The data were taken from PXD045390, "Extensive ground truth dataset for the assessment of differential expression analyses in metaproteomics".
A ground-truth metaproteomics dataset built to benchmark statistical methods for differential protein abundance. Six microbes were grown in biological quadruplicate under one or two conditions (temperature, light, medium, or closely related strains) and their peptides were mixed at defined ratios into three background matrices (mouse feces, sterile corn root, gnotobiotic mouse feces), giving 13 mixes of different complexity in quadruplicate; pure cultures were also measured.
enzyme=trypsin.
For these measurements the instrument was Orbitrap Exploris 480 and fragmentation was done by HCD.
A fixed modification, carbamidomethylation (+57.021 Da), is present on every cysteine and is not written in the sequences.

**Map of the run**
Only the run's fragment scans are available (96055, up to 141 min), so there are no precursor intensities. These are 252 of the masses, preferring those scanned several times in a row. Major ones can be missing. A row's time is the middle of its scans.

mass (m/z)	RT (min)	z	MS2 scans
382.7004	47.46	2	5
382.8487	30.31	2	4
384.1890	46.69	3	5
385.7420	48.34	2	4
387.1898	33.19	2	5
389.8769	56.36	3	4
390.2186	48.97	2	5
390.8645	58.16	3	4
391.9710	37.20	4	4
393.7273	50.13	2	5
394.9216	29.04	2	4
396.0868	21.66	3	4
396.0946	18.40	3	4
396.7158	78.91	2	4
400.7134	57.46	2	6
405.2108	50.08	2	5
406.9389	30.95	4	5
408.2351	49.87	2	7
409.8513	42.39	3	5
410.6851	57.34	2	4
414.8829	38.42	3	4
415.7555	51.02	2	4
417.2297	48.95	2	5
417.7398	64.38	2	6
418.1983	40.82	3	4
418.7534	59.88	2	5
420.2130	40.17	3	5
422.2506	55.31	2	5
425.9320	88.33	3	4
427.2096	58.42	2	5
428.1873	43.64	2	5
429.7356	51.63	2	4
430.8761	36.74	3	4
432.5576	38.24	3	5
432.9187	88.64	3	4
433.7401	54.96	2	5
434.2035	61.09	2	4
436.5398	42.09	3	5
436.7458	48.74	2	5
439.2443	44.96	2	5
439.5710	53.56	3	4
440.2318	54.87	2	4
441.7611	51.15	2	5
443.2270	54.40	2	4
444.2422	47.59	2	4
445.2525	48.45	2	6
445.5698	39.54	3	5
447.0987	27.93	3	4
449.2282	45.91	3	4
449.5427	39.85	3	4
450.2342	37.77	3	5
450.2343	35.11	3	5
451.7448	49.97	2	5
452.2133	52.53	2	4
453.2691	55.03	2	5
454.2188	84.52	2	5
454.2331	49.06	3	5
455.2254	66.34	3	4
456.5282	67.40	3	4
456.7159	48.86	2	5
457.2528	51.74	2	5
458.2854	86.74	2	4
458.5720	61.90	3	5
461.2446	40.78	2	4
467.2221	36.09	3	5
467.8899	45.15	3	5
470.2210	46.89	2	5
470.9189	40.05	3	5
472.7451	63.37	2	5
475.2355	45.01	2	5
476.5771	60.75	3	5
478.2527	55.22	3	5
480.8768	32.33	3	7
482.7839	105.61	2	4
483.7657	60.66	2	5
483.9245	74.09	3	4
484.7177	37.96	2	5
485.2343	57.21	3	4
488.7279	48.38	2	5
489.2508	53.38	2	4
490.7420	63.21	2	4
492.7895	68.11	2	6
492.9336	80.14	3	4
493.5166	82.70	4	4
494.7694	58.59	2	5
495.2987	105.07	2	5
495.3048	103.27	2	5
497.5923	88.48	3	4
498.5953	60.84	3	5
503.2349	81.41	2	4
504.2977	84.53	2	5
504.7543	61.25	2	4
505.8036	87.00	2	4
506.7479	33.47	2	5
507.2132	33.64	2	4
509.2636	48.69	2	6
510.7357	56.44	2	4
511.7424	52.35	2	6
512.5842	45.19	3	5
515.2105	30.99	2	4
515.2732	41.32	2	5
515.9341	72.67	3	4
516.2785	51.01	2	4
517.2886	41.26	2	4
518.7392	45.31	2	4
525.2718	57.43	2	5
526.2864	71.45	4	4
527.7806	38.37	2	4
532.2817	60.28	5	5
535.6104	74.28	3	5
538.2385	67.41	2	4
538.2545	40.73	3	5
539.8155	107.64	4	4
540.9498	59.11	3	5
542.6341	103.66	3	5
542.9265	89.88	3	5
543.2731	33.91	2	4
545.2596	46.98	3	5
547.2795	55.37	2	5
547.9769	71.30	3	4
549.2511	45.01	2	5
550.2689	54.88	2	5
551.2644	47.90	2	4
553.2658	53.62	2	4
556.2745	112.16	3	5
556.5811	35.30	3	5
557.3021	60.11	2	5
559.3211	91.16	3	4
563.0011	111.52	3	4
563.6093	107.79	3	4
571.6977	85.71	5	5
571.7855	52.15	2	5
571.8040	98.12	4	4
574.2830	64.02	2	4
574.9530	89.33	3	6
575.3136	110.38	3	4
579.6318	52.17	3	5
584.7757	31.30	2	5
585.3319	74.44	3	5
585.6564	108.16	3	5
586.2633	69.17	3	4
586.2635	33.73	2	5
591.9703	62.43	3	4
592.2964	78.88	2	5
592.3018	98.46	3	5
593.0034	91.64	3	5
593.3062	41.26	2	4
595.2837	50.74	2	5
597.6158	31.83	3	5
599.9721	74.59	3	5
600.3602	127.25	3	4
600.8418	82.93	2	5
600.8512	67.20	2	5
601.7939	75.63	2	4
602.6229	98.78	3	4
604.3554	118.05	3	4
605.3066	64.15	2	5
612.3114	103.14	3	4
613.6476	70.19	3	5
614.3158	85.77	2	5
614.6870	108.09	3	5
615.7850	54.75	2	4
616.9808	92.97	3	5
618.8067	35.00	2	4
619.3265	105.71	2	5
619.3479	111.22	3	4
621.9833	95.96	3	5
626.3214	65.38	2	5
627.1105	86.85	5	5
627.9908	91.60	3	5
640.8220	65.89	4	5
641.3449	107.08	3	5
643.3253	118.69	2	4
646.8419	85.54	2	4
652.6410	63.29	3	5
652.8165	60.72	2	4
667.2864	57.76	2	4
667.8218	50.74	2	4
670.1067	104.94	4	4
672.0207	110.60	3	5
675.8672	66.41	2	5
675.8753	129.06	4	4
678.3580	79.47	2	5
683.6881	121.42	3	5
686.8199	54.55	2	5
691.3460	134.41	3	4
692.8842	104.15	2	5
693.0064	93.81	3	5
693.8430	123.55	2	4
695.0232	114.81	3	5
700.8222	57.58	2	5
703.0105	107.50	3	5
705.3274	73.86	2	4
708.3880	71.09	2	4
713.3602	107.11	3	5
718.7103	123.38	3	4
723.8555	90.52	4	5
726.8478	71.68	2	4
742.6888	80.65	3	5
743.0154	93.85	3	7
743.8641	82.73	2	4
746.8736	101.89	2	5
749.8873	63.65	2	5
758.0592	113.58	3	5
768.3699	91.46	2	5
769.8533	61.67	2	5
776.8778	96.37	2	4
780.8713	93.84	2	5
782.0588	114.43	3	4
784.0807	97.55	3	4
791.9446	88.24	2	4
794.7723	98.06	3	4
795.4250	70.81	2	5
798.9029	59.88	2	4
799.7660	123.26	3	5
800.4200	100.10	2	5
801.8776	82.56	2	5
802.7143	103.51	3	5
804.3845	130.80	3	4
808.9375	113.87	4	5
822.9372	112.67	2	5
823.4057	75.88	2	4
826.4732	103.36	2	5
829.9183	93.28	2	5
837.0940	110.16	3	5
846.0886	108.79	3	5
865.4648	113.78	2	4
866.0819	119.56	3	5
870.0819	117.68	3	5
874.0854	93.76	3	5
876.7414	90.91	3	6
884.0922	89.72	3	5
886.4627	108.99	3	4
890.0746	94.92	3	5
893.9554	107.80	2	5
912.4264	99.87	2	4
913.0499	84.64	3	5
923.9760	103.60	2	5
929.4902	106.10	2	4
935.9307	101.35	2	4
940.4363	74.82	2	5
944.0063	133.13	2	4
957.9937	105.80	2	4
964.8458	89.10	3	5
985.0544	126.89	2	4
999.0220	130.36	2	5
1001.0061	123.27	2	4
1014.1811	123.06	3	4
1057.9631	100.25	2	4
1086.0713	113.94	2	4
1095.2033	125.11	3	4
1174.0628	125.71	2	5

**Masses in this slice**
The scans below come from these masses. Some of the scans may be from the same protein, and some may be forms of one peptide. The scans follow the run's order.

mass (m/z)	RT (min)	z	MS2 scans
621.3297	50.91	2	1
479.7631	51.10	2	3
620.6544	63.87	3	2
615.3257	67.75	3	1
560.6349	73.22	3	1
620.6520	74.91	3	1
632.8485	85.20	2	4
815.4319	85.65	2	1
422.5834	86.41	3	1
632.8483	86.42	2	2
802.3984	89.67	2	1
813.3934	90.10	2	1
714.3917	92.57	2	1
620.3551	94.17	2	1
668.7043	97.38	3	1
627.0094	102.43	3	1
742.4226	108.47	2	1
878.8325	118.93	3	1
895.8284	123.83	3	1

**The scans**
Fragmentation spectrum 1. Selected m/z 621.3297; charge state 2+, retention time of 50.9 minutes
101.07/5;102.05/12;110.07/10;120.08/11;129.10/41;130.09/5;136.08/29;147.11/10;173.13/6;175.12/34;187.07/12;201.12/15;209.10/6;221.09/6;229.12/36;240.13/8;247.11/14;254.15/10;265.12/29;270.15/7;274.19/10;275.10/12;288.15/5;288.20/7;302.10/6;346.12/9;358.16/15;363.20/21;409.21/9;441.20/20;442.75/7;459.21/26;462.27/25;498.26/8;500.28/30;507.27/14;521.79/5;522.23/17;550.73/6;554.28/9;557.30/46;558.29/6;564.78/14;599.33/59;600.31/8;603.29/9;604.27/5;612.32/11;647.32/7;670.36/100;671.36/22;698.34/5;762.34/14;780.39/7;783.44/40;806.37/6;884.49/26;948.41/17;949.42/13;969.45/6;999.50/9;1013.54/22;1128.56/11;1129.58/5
Sequence: LDETIAHVTSR
Assignment confidence: 0.99
Runners-up: none in contention
Source protein: Bifunctional protein PutA (putA, Q1M3R1, Rhizobium johnstonii)
Labelled peaks:
102.05: imm. E
110.07: imm. H
175.12: y1
201.12: a2
209.10: int. AH
229.12: b2
270.15: int. VTS-H2O
288.15: int. VTS
346.12: int. DET
358.16: b3
363.20: y3
441.20: b4-H2O
442.75: y8++
459.21: b4
462.27: y4
498.26: y9-H2O++
507.27: y9++
554.28: b5-H2O
564.78: y10++
599.33: y5
612.32: parent-H2O++
670.36: y6
780.39: b7
783.44: y7
884.49: y8
1013.54: y9
1128.56: y10

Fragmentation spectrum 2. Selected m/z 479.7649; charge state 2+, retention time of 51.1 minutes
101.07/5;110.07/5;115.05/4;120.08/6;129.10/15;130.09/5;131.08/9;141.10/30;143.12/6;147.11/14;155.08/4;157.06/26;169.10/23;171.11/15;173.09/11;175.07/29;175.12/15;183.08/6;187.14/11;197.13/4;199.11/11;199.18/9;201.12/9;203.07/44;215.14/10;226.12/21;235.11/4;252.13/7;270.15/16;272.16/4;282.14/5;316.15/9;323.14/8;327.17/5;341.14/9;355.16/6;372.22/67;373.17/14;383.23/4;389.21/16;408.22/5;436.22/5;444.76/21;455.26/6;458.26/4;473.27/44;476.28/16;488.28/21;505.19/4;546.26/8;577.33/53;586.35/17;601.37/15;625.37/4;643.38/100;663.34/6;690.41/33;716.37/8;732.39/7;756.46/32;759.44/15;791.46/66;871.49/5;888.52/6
Sequence: SDLGITPQK
Assignment confidence: 0.99
Runners-up: none in contention
Source protein: CBS domain-containing protein (pRL90009, Q1M8W5, Rhizobium johnstonii)
Labelled peaks:
101.07: imm. Q
129.10: y1-H2O
130.09: y1-NH3
147.11: y1
175.07: a2
203.07: b2
272.16: int. GIT
316.15: b3
327.17: int. TPQ
355.16: b4-H2O
372.22: y3
373.17: b4
455.26: y4-H2O
473.27: y4
586.35: y5
625.37: y6-H2O
643.38: y6
756.46: y7
871.49: y8
Likely interfering peptide: APTLTTVTR [z=2] - b2 169.10, y1 175.12, b3 270.15, b4 383.23, y4 476.28, y5 577.33, y6 690.41, y7 791.46, y8 888.52

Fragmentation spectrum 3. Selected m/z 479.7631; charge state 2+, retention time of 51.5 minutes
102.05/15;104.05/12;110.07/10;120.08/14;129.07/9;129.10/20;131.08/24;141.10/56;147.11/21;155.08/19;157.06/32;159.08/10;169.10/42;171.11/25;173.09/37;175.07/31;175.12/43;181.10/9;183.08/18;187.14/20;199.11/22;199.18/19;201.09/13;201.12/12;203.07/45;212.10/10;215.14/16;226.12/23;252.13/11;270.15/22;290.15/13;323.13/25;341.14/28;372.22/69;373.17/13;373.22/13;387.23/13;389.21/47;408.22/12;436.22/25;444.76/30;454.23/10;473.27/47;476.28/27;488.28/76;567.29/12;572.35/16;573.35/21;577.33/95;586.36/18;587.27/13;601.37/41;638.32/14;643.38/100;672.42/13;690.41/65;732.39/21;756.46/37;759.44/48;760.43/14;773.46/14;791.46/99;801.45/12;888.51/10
The same precursor as scan 2 and at about the same time. Shared peaks include that scan's b2, b4, y1, y3, y4, y5, y6 and y7.
Sequence: SDLGITPQK
Assignment confidence: 0.99
Runners-up: none in contention
Source protein: CBS domain-containing protein (pRL90009, Q1M8W5, Rhizobium johnstonii)
Labelled peaks:
129.10: y1-H2O
147.11: y1
175.07: a2
203.07: b2
372.22: y3
373.17: b4
473.27: y4
586.36: y5
643.38: y6
756.46: y7
Likely interfering peptide: APTLTTVTR [z=2] - b2 169.10, y1 175.12, b3 270.15, y4 476.28, y5 577.33, y6 690.41, y7 791.46, y8 888.51

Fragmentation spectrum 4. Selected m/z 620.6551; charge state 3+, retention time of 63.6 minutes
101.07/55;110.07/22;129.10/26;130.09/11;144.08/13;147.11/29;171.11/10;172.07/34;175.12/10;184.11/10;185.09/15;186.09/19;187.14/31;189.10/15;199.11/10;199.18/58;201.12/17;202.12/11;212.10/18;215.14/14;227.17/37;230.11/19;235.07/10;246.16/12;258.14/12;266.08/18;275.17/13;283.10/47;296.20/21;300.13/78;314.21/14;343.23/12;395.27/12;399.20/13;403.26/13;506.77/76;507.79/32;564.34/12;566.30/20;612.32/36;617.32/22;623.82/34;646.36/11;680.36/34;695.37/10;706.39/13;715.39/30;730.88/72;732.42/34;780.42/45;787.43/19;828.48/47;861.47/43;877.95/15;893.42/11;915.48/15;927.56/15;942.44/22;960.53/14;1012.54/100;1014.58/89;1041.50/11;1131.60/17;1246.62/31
Sequence: NGQVTLDGNVESELKQK selected as M+1
Assignment confidence: 0.99
Runners-up: none in contention
Source protein: CBS domain-containing protein (pRL90009, Q1M8W5, Rhizobium johnstonii)
Labelled peaks:
101.07: imm. Q
129.10: y1-H2O
130.09: y1-NH3
144.08: a2
147.11: y1
172.07: b2
258.14: y2-NH3
275.17: y2
283.10: b3-NH3
296.20: int. VTL-H2O
300.13: b3
314.21: int. VTL
399.20: b4
403.26: y3
566.30: y10++
623.82: y11++
680.36: y12++
715.39: y6-NH3
730.88: y13++
732.42: y6
780.42: y14++
861.47: y7
960.53: y8
1131.60: y10
1246.62: y11

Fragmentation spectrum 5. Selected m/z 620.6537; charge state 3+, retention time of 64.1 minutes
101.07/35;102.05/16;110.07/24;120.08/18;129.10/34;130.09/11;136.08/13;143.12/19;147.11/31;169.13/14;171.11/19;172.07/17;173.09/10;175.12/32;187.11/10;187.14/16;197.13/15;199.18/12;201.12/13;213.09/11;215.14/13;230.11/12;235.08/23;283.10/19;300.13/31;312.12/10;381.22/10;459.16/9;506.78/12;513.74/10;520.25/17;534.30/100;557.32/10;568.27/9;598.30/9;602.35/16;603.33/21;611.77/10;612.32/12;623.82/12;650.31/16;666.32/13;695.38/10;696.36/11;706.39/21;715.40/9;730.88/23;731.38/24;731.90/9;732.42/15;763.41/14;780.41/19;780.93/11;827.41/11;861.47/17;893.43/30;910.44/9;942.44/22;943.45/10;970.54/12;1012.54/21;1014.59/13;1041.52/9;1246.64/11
Sequence: NGQVTLDGNVESELKQK selected as M+1
Assignment confidence: 0.90
Runners-up: none in contention
Source protein: CBS domain-containing protein (pRL90009, Q1M8W5, Rhizobium johnstonii)
Labelled peaks:
101.07: imm. Q
102.05: imm. E
129.10: y1-H2O
130.09: y1-NH3
147.11: y1
172.07: b2
283.10: b3-NH3
300.13: b3
623.82: y11++
715.40: y6-NH3
730.88: y13++
731.38: y13++ M+1
732.42: y6
780.41: y14++
861.47: y7
1246.64: y11

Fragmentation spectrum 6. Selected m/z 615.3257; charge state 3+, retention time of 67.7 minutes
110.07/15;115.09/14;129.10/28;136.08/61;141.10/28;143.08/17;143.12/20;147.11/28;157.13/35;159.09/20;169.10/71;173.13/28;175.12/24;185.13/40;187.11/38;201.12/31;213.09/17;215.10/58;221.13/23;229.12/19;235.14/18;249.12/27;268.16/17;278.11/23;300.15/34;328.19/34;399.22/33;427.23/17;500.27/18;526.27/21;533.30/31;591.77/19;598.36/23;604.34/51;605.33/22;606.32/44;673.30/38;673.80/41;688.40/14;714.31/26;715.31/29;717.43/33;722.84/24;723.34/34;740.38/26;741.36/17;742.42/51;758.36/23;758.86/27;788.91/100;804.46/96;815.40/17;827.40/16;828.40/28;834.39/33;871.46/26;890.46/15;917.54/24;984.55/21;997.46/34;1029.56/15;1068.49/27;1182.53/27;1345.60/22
Sequence: APVPPQQDSVHTDLALR
Assignment confidence: 0.90
Runners-up: none in contention
Source protein: Bifunctional protein PutA (putA, Q1M3R1, Rhizobium johnstonii)
Labelled peaks:
110.07: imm. H
141.10: a2
169.10: b2
175.12: y1
268.16: b3
526.27: y14+++
688.40: y6
740.38: y13++
788.91: y14++
815.40: b8-H2O
Likely interfering peptide: VDLAVYNAYNDTKNDK [z=3] - y1 147.11, b2 215.10, b3 328.19, b4 399.22, y7 834.39, y8 997.46, y9 1068.49, y10 1182.53, y11 1345.60

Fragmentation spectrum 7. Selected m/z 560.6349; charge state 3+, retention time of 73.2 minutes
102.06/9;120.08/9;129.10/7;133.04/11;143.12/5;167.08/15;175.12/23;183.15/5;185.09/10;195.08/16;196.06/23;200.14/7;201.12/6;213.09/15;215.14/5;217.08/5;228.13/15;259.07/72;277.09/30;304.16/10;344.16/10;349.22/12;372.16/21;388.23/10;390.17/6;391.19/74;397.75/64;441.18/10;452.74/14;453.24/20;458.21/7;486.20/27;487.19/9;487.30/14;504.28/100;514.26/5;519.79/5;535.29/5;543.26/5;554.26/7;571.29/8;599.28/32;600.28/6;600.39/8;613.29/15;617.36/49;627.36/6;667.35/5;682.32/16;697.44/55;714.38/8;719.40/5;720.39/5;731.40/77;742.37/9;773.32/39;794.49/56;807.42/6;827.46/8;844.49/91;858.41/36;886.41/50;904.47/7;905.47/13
Sequence: RPETECLPPLVAAAR
Assignment confidence: 0.99
Runners-up: none in contention
Source protein: Bifunctional protein PutA (putA, Q1M3R1, Rhizobium johnstonii)
Labelled peaks:
102.06: imm. E
133.04: imm. C(cam)
175.12: y1
349.22: y7++
388.23: y4
397.75: y8++
487.30: y5
613.29: b5
697.44: y7
773.32: b6
794.49: y8
858.41: a7
886.41: b7
Likely interfering peptide: EM(+15.99)LNILSER [z=2] - b2 277.09, y2 304.16, b3 390.17, y3 391.19, y4 504.28, y5 617.36, y6 731.40, y7 844.49

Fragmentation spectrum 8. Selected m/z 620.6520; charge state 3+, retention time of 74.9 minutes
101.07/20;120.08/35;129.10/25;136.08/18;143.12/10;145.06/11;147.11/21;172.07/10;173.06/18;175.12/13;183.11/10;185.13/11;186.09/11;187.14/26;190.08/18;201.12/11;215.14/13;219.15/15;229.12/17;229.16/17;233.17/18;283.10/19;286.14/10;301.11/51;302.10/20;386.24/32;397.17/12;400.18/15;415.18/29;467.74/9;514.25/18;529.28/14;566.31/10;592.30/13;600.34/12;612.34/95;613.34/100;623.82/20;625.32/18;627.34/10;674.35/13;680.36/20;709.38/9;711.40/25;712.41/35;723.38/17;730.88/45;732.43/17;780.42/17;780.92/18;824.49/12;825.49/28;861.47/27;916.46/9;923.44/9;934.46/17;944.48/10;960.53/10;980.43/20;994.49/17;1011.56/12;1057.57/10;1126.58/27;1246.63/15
Sequence: N(+0.98)GQVTLDGNVESELKQK
Assignment confidence: 0.95
Runners-up: none in contention
Source protein: CBS domain-containing protein (pRL90009, Q1M8W5, Rhizobium johnstonii)
Labelled peaks:
101.07: imm. Q
129.10: y1-H2O
145.06: a2
147.11: y1
173.06: b2
283.10: b3-H2O
286.14: int. LDG
301.11: b3
386.24: y3-NH3
400.18: b4
529.28: y9-NH3++
566.31: y10++
623.82: y11++
680.36: y12++
730.88: y13++
732.43: y6
780.42: y14++
780.92: y14++ M+1
861.47: y7
960.53: y8
1246.63: y11

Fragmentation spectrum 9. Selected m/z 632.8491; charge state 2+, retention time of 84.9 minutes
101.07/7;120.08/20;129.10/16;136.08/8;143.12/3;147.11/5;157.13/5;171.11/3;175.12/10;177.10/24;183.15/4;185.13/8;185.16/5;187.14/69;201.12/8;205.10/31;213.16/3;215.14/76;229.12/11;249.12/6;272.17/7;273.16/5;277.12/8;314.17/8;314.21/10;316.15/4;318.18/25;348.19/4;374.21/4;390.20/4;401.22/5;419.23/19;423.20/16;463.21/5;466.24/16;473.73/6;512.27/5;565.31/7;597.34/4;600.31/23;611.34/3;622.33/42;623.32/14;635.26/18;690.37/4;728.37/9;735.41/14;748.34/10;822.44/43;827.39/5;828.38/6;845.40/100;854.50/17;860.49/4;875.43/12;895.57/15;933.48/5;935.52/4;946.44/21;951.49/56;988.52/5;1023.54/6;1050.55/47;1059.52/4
Sequence: TLVESLGVGAYR
Assignment confidence: 0.99
Runners-up: none in contention
Source protein: CBS domain-containing protein (pRL90009, Q1M8W5, Rhizobium johnstonii)
Labelled peaks:
136.08: imm. Y
143.12: int. LG-CO
171.11: int. LG
175.12: y1
185.16: int. LV-CO
187.14: a2
201.12: int. SL
213.16: int. LV
215.14: b2
229.12: int. VE
314.21: b3
316.15: int. VES
466.24: y4
512.27: b5-H2O
565.31: y5
622.33: y6
735.41: y7
822.44: y8
933.48: y9-H2O
951.49: y9
1050.55: y10
Likely interfering peptide: GFLTPLGDDNSK [z=2] - y1 147.11, b2 205.10, b3 318.18, y3 348.19, b4 419.23, y4 463.21, y6 635.26, y7 748.34, y8 845.40, y9 946.44, y10 1059.52

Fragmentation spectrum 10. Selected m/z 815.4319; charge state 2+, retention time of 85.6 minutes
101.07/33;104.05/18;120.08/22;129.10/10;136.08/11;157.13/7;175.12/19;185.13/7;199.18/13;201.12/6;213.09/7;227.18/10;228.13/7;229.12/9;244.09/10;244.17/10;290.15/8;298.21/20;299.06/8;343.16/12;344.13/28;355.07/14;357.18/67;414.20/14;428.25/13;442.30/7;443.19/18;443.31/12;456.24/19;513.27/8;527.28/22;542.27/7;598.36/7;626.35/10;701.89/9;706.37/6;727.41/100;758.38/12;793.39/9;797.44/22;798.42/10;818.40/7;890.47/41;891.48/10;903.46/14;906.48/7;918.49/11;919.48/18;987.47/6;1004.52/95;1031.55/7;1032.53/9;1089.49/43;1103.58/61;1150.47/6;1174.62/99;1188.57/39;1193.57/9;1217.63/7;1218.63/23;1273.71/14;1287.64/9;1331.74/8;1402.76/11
Sequence: LDQVAVNYPGGEVIR
Assignment confidence: 0.99
Runners-up: none in contention
Source protein: Adenylate cyclase (pRL110066, Q1M6X1, Rhizobium johnstonii)
Labelled peaks:
101.07: imm. Q
136.08: imm. Y
175.12: y1
201.12: a2
228.13: int. QV
229.12: b2
244.09: int. DQ
343.16: int. DQV
357.18: b3
414.20: int. DQVA
428.25: a4
456.24: b4
527.28: b5
626.35: b6
727.41: y7
890.47: y8
903.46: b8
1004.52: y9
1103.58: y10
1174.62: y11

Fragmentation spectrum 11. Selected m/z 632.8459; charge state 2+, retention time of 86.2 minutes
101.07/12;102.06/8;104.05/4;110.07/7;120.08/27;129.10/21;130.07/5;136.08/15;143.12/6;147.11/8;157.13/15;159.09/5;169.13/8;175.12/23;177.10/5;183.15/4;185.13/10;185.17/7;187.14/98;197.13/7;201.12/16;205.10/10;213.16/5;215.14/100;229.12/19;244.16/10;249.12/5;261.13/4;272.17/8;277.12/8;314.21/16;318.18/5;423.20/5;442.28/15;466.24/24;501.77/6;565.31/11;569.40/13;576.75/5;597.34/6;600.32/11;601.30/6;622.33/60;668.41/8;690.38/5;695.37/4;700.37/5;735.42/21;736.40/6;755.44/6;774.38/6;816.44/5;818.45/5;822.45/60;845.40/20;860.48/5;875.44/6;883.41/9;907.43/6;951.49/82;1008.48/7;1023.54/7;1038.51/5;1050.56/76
Same precursor as scan 9. Recurring here: scan 9's y1, y4, y5, y6, y7, y8, y9 and y10.
Sequence: TLVESLGVGAYR
Assignment confidence: 0.99
Runners-up: none in contention
Source protein: CBS domain-containing protein (pRL90009, Q1M8W5, Rhizobium johnstonii)
Labelled peaks:
102.06: imm. E
136.08: imm. Y
175.12: y1
185.17: int. LV-CO
187.14: a2
197.13: b2-H2O
201.12: int. SL
213.16: int. LV
215.14: b2
229.12: int. VE
314.21: b3
466.24: y4
565.31: y5
622.33: y6
735.42: y7
822.45: y8
951.49: y9
1050.56: y10

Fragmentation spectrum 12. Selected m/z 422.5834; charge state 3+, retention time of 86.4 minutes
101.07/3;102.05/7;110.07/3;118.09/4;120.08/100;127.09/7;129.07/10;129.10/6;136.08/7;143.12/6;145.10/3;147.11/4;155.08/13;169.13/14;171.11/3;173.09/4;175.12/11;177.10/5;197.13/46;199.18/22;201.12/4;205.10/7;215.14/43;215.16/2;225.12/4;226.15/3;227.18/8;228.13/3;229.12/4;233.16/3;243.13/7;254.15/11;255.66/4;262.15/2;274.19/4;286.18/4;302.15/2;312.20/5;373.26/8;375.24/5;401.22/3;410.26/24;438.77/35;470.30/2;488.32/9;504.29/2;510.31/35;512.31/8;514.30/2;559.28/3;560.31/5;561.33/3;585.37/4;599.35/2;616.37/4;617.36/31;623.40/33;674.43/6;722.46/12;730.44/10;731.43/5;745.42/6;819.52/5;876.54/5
Sequence: EIFGPVLHVVR
Assignment confidence: 0.99
Runners-up: none in contention
Source protein: Bifunctional protein PutA (putA, Q1M3R1, Rhizobium johnstonii)
Labelled peaks:
102.05: a1
110.07: imm. H
120.08: imm. F
127.09: int. GP-CO
155.08: int. GP
169.13: int. PV-CO
175.12: y1
177.10: int. FG-CO
197.13: int. PV
205.10: int. FG
215.14: a2
225.12: b2-H2O
243.13: b2
254.15: int. GPV
255.66: y4++
274.19: y2
302.15: int. FGP
312.20: y5++
401.22: int. FGPV
410.26: y7++
438.77: y8++
510.31: y4
512.31: y9++
623.40: y5
722.46: y6
819.52: y7
876.54: y8

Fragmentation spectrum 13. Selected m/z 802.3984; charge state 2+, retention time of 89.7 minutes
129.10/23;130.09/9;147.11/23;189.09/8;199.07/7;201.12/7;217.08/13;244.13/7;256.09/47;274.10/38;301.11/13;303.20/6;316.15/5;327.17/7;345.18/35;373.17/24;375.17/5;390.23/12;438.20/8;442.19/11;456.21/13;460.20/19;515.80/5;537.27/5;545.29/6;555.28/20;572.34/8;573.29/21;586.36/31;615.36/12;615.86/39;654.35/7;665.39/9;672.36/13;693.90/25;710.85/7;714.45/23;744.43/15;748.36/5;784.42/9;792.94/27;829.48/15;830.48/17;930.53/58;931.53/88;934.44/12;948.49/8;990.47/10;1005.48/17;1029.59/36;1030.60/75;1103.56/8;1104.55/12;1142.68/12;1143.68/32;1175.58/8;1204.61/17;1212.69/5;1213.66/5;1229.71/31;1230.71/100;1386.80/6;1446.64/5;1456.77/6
Relative to scan 8, the neutral mass is about 256.15 Da lighter. The peaks in common include that scan's b3 and y1. Shifted by that mass: scan 8's y11 to 990.47 (y9 here).
Sequence: N(+0.98)GQVTLDGNVESELK
Assignment confidence: 0.70
Runners-up: none in contention
Source protein: CBS domain-containing protein (pRL90009, Q1M8W5, Rhizobium johnstonii), if the peptide is right
Labelled peaks:
129.10: y1-H2O
130.09: y1-NH3
147.11: y1
301.11: b3
990.47: y9
1103.56: y10
1204.61: y11

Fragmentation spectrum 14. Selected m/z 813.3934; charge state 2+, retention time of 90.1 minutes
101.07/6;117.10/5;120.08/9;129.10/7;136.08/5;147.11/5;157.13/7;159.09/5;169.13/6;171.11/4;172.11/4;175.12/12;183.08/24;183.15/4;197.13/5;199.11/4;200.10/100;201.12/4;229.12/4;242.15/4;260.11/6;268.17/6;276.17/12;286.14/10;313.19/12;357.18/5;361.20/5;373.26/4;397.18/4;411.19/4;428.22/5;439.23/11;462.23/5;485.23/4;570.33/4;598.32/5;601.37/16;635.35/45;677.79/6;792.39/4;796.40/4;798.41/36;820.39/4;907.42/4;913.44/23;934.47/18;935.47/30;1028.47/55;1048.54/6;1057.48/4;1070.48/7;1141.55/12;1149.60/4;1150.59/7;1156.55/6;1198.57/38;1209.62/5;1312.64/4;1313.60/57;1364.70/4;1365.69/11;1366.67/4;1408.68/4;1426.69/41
Sequence: AQLDGLDDYPVYTR
Assignment confidence: 0.99
Runners-up: none in contention
Source protein: Bifunctional protein PutA (putA, Q1M3R1, Rhizobium johnstonii)
Labelled peaks:
101.07: imm. Q
136.08: imm. Y
169.13: int. PV-CO
171.11: int. GL
172.11: a2
175.12: y1
183.08: b2-NH3
197.13: int. PV
200.10: b2
201.12: int. LD-CO
229.12: int. LD
242.15: int. QL
276.17: y2
286.14: int. LDG
313.19: b3
357.18: int. QLD
411.19: b4-NH3
428.22: b4
439.23: y3
485.23: b5
570.33: a6
598.32: b6
635.35: y5
798.41: y6
913.44: y7
1028.47: y8
1070.48: b10-H2O
1141.55: y9
1198.57: y10
1313.60: y11
1408.68: y12-H2O
1426.69: y12

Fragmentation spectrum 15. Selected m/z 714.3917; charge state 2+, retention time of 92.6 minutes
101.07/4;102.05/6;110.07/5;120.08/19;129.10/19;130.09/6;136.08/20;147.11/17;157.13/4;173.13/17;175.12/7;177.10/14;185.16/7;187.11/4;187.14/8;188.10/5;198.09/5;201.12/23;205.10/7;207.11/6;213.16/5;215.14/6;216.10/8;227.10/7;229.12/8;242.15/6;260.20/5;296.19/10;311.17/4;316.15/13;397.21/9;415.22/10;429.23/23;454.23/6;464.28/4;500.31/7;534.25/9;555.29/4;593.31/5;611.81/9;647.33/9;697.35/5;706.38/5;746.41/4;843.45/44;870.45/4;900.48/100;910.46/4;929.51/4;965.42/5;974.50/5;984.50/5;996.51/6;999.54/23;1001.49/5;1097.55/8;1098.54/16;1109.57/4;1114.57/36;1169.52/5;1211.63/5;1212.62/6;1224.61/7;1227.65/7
Sequence: LSIDVGPVINDSAK
Assignment confidence: 0.99
Runners-up: none in contention
Source protein: Bifunctional protein PutA (putA, Q1M3R1, Rhizobium johnstonii)
Labelled peaks:
129.10: y1-H2O
130.09: y1-NH3
147.11: y1
173.13: a2
185.16: int. VI-CO
201.12: b2
213.16: int. VI
229.12: int. ID
296.19: b3-H2O
316.15: int. SID
415.22: int. SIDV
429.23: b4
534.25: y5
647.33: y6
746.41: y7
843.45: y8
900.48: y9
999.54: y10
1097.55: y11-NH3
1114.57: y11
1227.65: y12

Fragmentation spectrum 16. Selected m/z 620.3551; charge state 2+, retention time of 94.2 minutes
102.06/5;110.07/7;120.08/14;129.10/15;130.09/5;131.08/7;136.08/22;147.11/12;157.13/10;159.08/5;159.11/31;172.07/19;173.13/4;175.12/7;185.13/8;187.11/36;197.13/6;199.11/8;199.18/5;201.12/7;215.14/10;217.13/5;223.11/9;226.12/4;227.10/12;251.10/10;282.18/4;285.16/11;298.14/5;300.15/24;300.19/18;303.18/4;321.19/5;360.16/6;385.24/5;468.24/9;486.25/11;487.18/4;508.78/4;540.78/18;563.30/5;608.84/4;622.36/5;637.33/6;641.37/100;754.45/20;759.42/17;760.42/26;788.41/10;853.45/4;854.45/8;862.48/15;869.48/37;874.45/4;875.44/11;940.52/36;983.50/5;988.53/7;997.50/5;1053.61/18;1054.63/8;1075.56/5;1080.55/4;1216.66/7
Sequence: SVLADLPAAVAGR
Assignment confidence: 0.99
Runners-up: none in contention
Source protein: Bifunctional protein PutA (putA, Q1M3R1, Rhizobium johnstonii)
Labelled peaks:
157.13: int. LA-CO
159.11: a2
175.12: y1
185.13: int. LA
187.11: b2
282.18: b3-H2O
300.15: int. LAD
300.19: b3
303.18: y3
321.19: y7++
468.24: b5-H2O
486.25: b5
641.37: y7
754.45: y8
869.48: y9
940.52: y10
1053.61: y11

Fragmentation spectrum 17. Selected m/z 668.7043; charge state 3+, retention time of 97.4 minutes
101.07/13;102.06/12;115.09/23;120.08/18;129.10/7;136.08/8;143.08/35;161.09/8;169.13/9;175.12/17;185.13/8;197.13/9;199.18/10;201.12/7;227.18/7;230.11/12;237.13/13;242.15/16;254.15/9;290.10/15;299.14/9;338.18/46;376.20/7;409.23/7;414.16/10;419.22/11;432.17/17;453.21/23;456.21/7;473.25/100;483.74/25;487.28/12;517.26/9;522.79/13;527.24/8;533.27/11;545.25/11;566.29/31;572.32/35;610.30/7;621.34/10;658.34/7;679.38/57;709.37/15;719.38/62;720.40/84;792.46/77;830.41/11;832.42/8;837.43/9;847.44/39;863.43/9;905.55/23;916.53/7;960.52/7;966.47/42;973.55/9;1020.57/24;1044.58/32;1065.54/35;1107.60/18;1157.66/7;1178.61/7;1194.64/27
Sequence: ILHEAGVPVGALQFVPGSGR
Assignment confidence: 0.99
Runners-up: none in contention
Source protein: Bifunctional protein PutA (putA, Q1M3R1, Rhizobium johnstonii)
Labelled peaks:
101.07: imm. Q
102.06: imm. E
120.08: imm. F
169.13: int. VP-CO
175.12: y1
185.13: int. AL
197.13: int. VP
199.18: a2
227.18: b2
237.13: y5++
242.15: int. LQ
254.15: int. GVP
299.14: int. PGSG
376.20: y4
409.23: b8++
456.21: y5-NH3
473.25: y5
487.28: b10++
522.79: b11++
572.32: y6
621.34: b6
719.38: y7
720.40: b7
830.41: y8-NH3
847.44: y8
916.53: b9
960.52: y9
973.55: b10
1044.58: b11
1157.66: b12
Likely interfering peptide: AASSDILLIDYR [z=2] - b2 143.08, b3 230.11, y2 338.18, b5 432.17, y3 453.21, b6 545.25, y4 566.29, b7 658.34, y5 679.38, y6 792.46, y7 905.55, y8 1020.57, y9 1107.60, y10 1194.64

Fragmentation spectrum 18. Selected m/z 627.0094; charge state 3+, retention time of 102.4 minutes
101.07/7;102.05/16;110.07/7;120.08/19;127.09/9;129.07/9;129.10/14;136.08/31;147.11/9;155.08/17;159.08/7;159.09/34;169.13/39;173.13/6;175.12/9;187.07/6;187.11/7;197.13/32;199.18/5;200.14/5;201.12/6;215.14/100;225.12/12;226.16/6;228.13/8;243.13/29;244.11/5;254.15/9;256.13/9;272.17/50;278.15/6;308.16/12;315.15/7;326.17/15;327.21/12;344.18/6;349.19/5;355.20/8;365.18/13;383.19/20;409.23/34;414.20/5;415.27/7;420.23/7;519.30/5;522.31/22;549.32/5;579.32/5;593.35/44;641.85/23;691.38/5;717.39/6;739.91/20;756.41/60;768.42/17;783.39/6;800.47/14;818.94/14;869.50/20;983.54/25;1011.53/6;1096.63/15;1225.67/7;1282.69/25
Sequence: ELTGPVGELNLYALHPR
Assignment confidence: 0.99
Runners-up: none in contention
Source protein: Bifunctional protein PutA (putA, Q1M3R1, Rhizobium johnstonii)
Labelled peaks:
102.05: a1
110.07: imm. H
127.09: int. GP-CO
136.08: imm. Y
155.08: int. GP
159.08: int. TG
169.13: int. PV-CO
175.12: y1
187.07: int. GE
197.13: int. PV
200.14: int. LN-CO
215.14: a2
225.12: b2-H2O
228.13: int. LN
243.13: b2
254.15: int. GPV
256.13: int. TGP
272.17: y2
326.17: b3-H2O
344.18: b3
355.20: int. TGPV
383.19: b4-H2O
409.23: y3
414.20: int. GELN
522.31: y4
579.32: b6-H2O
593.35: y5
641.85: y11++
691.38: y12++
739.91: y13++
756.41: y6
768.42: y14++
783.39: b8
818.94: y15++
869.50: y7
983.54: y8
1096.63: y9
1225.67: y10
1282.69: y11

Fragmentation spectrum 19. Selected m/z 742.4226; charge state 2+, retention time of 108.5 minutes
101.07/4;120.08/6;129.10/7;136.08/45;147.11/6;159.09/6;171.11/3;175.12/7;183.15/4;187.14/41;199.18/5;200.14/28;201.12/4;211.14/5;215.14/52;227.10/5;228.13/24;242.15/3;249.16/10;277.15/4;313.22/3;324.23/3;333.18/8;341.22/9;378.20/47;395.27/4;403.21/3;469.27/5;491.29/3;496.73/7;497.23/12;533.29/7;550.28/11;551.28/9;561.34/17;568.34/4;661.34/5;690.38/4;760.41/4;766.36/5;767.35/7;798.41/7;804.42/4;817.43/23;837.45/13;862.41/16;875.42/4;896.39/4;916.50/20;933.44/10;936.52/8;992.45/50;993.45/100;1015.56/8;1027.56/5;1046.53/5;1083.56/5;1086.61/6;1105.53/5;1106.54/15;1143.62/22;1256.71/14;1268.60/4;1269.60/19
Sequence: NIIGAVVGVQPFGGR
Assignment confidence: 0.99
Runners-up: none in contention
Source protein: Bifunctional protein PutA (putA, Q1M3R1, Rhizobium johnstonii)
Labelled peaks:
101.07: imm. Q
120.08: imm. F
175.12: y1
200.14: a2
228.13: b2
242.15: int. IGA
313.22: a3
341.22: b3
469.27: b5
533.29: y5
568.34: b6
661.34: y6
760.41: y7
817.43: y8
916.50: y9
1015.56: y10
1086.61: y11
1143.62: y12
1256.71: y13
Likely interfering peptide: TLYLPETDFPMR [z=2] - b2 215.14, b3 378.20, y3 403.21, b4 491.29, y4 550.28, y6 766.36, y8 992.45, y9 1105.53, y10 1268.60

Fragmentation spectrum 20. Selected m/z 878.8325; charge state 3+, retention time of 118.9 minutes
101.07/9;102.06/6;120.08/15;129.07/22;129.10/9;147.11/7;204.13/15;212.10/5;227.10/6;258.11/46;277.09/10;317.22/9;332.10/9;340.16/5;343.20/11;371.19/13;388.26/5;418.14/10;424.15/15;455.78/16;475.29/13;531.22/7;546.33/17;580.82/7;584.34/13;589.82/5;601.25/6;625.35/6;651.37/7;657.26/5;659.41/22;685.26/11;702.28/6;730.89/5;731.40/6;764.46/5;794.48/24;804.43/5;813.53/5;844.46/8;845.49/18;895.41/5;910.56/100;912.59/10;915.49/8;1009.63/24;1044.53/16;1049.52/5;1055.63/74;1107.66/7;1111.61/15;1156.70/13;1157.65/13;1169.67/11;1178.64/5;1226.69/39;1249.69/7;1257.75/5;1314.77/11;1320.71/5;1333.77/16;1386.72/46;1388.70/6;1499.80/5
Sequence: KVDQLPLPESAAAGTFVPPTIIEIK
Assignment confidence: 0.90
Runners-up: none in contention
Source protein: Bifunctional protein PutA (putA, Q1M3R1, Rhizobium johnstonii)
Labelled peaks:
101.07: imm. Q
102.06: imm. E
120.08: imm. F
129.10: y1-H2O
147.11: y1
343.20: b3
455.78: y8++
580.82: b11-H2O++
584.34: b5
589.82: b11++
625.35: b12++
651.37: int. PPTIIE
730.89: b15-H2O++
794.48: b7
804.43: b16-H2O++
910.56: y8
1009.63: y9
1156.70: y10
1178.64: b11
1249.69: b12
1257.75: y11
1314.77: y12
1320.71: b13

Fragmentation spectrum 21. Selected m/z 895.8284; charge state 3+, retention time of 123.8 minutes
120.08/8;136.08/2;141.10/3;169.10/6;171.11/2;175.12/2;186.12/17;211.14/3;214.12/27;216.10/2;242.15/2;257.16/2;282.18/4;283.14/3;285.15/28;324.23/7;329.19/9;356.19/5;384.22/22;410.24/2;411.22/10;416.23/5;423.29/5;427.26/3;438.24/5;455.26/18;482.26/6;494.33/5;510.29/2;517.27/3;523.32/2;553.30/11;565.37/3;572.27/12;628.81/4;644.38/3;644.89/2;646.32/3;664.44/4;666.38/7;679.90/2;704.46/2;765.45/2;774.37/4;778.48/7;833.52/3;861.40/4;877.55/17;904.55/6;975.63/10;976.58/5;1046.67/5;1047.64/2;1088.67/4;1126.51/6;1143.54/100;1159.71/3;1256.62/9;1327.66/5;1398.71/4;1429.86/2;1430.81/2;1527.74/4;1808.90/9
Sequence: NVAVAPLLVPAIEAALPANSQETSPGR
Assignment confidence: 0.99
Runners-up: none in contention
Source protein: Adenylate cyclase (pRL110066, Q1M6X1, Rhizobium johnstonii)
Labelled peaks:
141.10: int. AP-CO
169.10: int. AP
171.11: int. VA
175.12: y1
186.12: a2
211.14: int. PL
214.12: b2
216.10: int. SQ
242.15: int. AVA
257.16: a3
282.18: int. APL
283.14: int. PAN
285.15: b3
324.23: int. PLL
329.19: y3
384.22: b4
411.22: int. PAIE
416.23: y4
423.29: int. PLLV
427.26: a5
438.24: b5-NH3
455.26: b5
482.26: int. PAIEA
517.27: y5
553.30: int. PAIEAA
572.27: y11++
628.81: y12++
646.32: y6
774.37: y7
778.48: b8
861.40: y8
877.55: b9
1126.51: y11-NH3
1143.54: y11
1256.62: y12
1327.66: y13
1398.71: y14
1527.74: y15
1808.90: y18

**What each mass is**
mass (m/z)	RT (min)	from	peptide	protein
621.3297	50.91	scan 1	LDETIAHVTSR	putA
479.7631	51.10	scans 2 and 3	SDLGITPQK	CBS domain-containing protein (Q1M8W5)
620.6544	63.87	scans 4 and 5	NGQVTLDGNVESELKQK selected as M+1	CBS domain-containing protein (Q1M8W5)
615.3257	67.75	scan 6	APVPPQQDSVHTDLALR	putA
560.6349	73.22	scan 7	RPETECLPPLVAAAR	putA
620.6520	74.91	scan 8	N(+0.98)GQVTLDGNVESELKQK	CBS domain-containing protein (Q1M8W5)
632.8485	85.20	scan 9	TLVESLGVGAYR	CBS domain-containing protein (Q1M8W5)
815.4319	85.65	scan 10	LDQVAVNYPGGEVIR	Adenylate cyclase (Q1M6X1)
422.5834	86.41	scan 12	EIFGPVLHVVR	putA
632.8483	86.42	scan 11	TLVESLGVGAYR	CBS domain-containing protein (Q1M8W5)
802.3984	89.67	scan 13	N(+0.98)GQVTLDGNVESELK (uncertain)	CBS domain-containing protein (Q1M8W5), if the peptide is right
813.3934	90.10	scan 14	AQLDGLDDYPVYTR	putA
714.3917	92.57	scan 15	LSIDVGPVINDSAK	putA
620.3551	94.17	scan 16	SVLADLPAAVAGR	putA
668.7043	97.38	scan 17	ILHEAGVPVGALQFVPGSGR	putA
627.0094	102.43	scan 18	ELTGPVGELNLYALHPR	putA
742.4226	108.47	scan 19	NIIGAVVGVQPFGGR	putA
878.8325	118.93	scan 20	KVDQLPLPESAAAGTFVPPTIIEIK	putA
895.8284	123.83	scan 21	NVAVAPLLVPAIEAALPANSQETSPGR	Adenylate cyclase (Q1M6X1)

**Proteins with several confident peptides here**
- Scans 1, 6, 7, 12, 14, 15, 16, 17, 18, 19 and 20: 11 peptides of Bifunctional protein PutA (putA, Q1M3R1, Rhizobium johnstonii). These scans cover residues 38-52, 378-391, 742-761, 876-889, 905-929, 937-947, 975-985, 996-1010, 1032-1048, 1080-1096 and 1133-1145 of its 1230 residues.
- Scans 2, 3, 4, 5, 8, 9 and 11: 3 peptides of CBS domain-containing protein (pRL90009, Q1M8W5, Rhizobium johnstonii). These scans cover residues 166-174, 181-197 and 201-212 of its 226 residues. Scan 13 may belong here too.
- Scans 10 and 21: 2 peptides of Adenylate cyclase (pRL110066, Q1M6X1, Rhizobium johnstonii). These scans cover residues 263-277 and 350-376 of its 572 residues.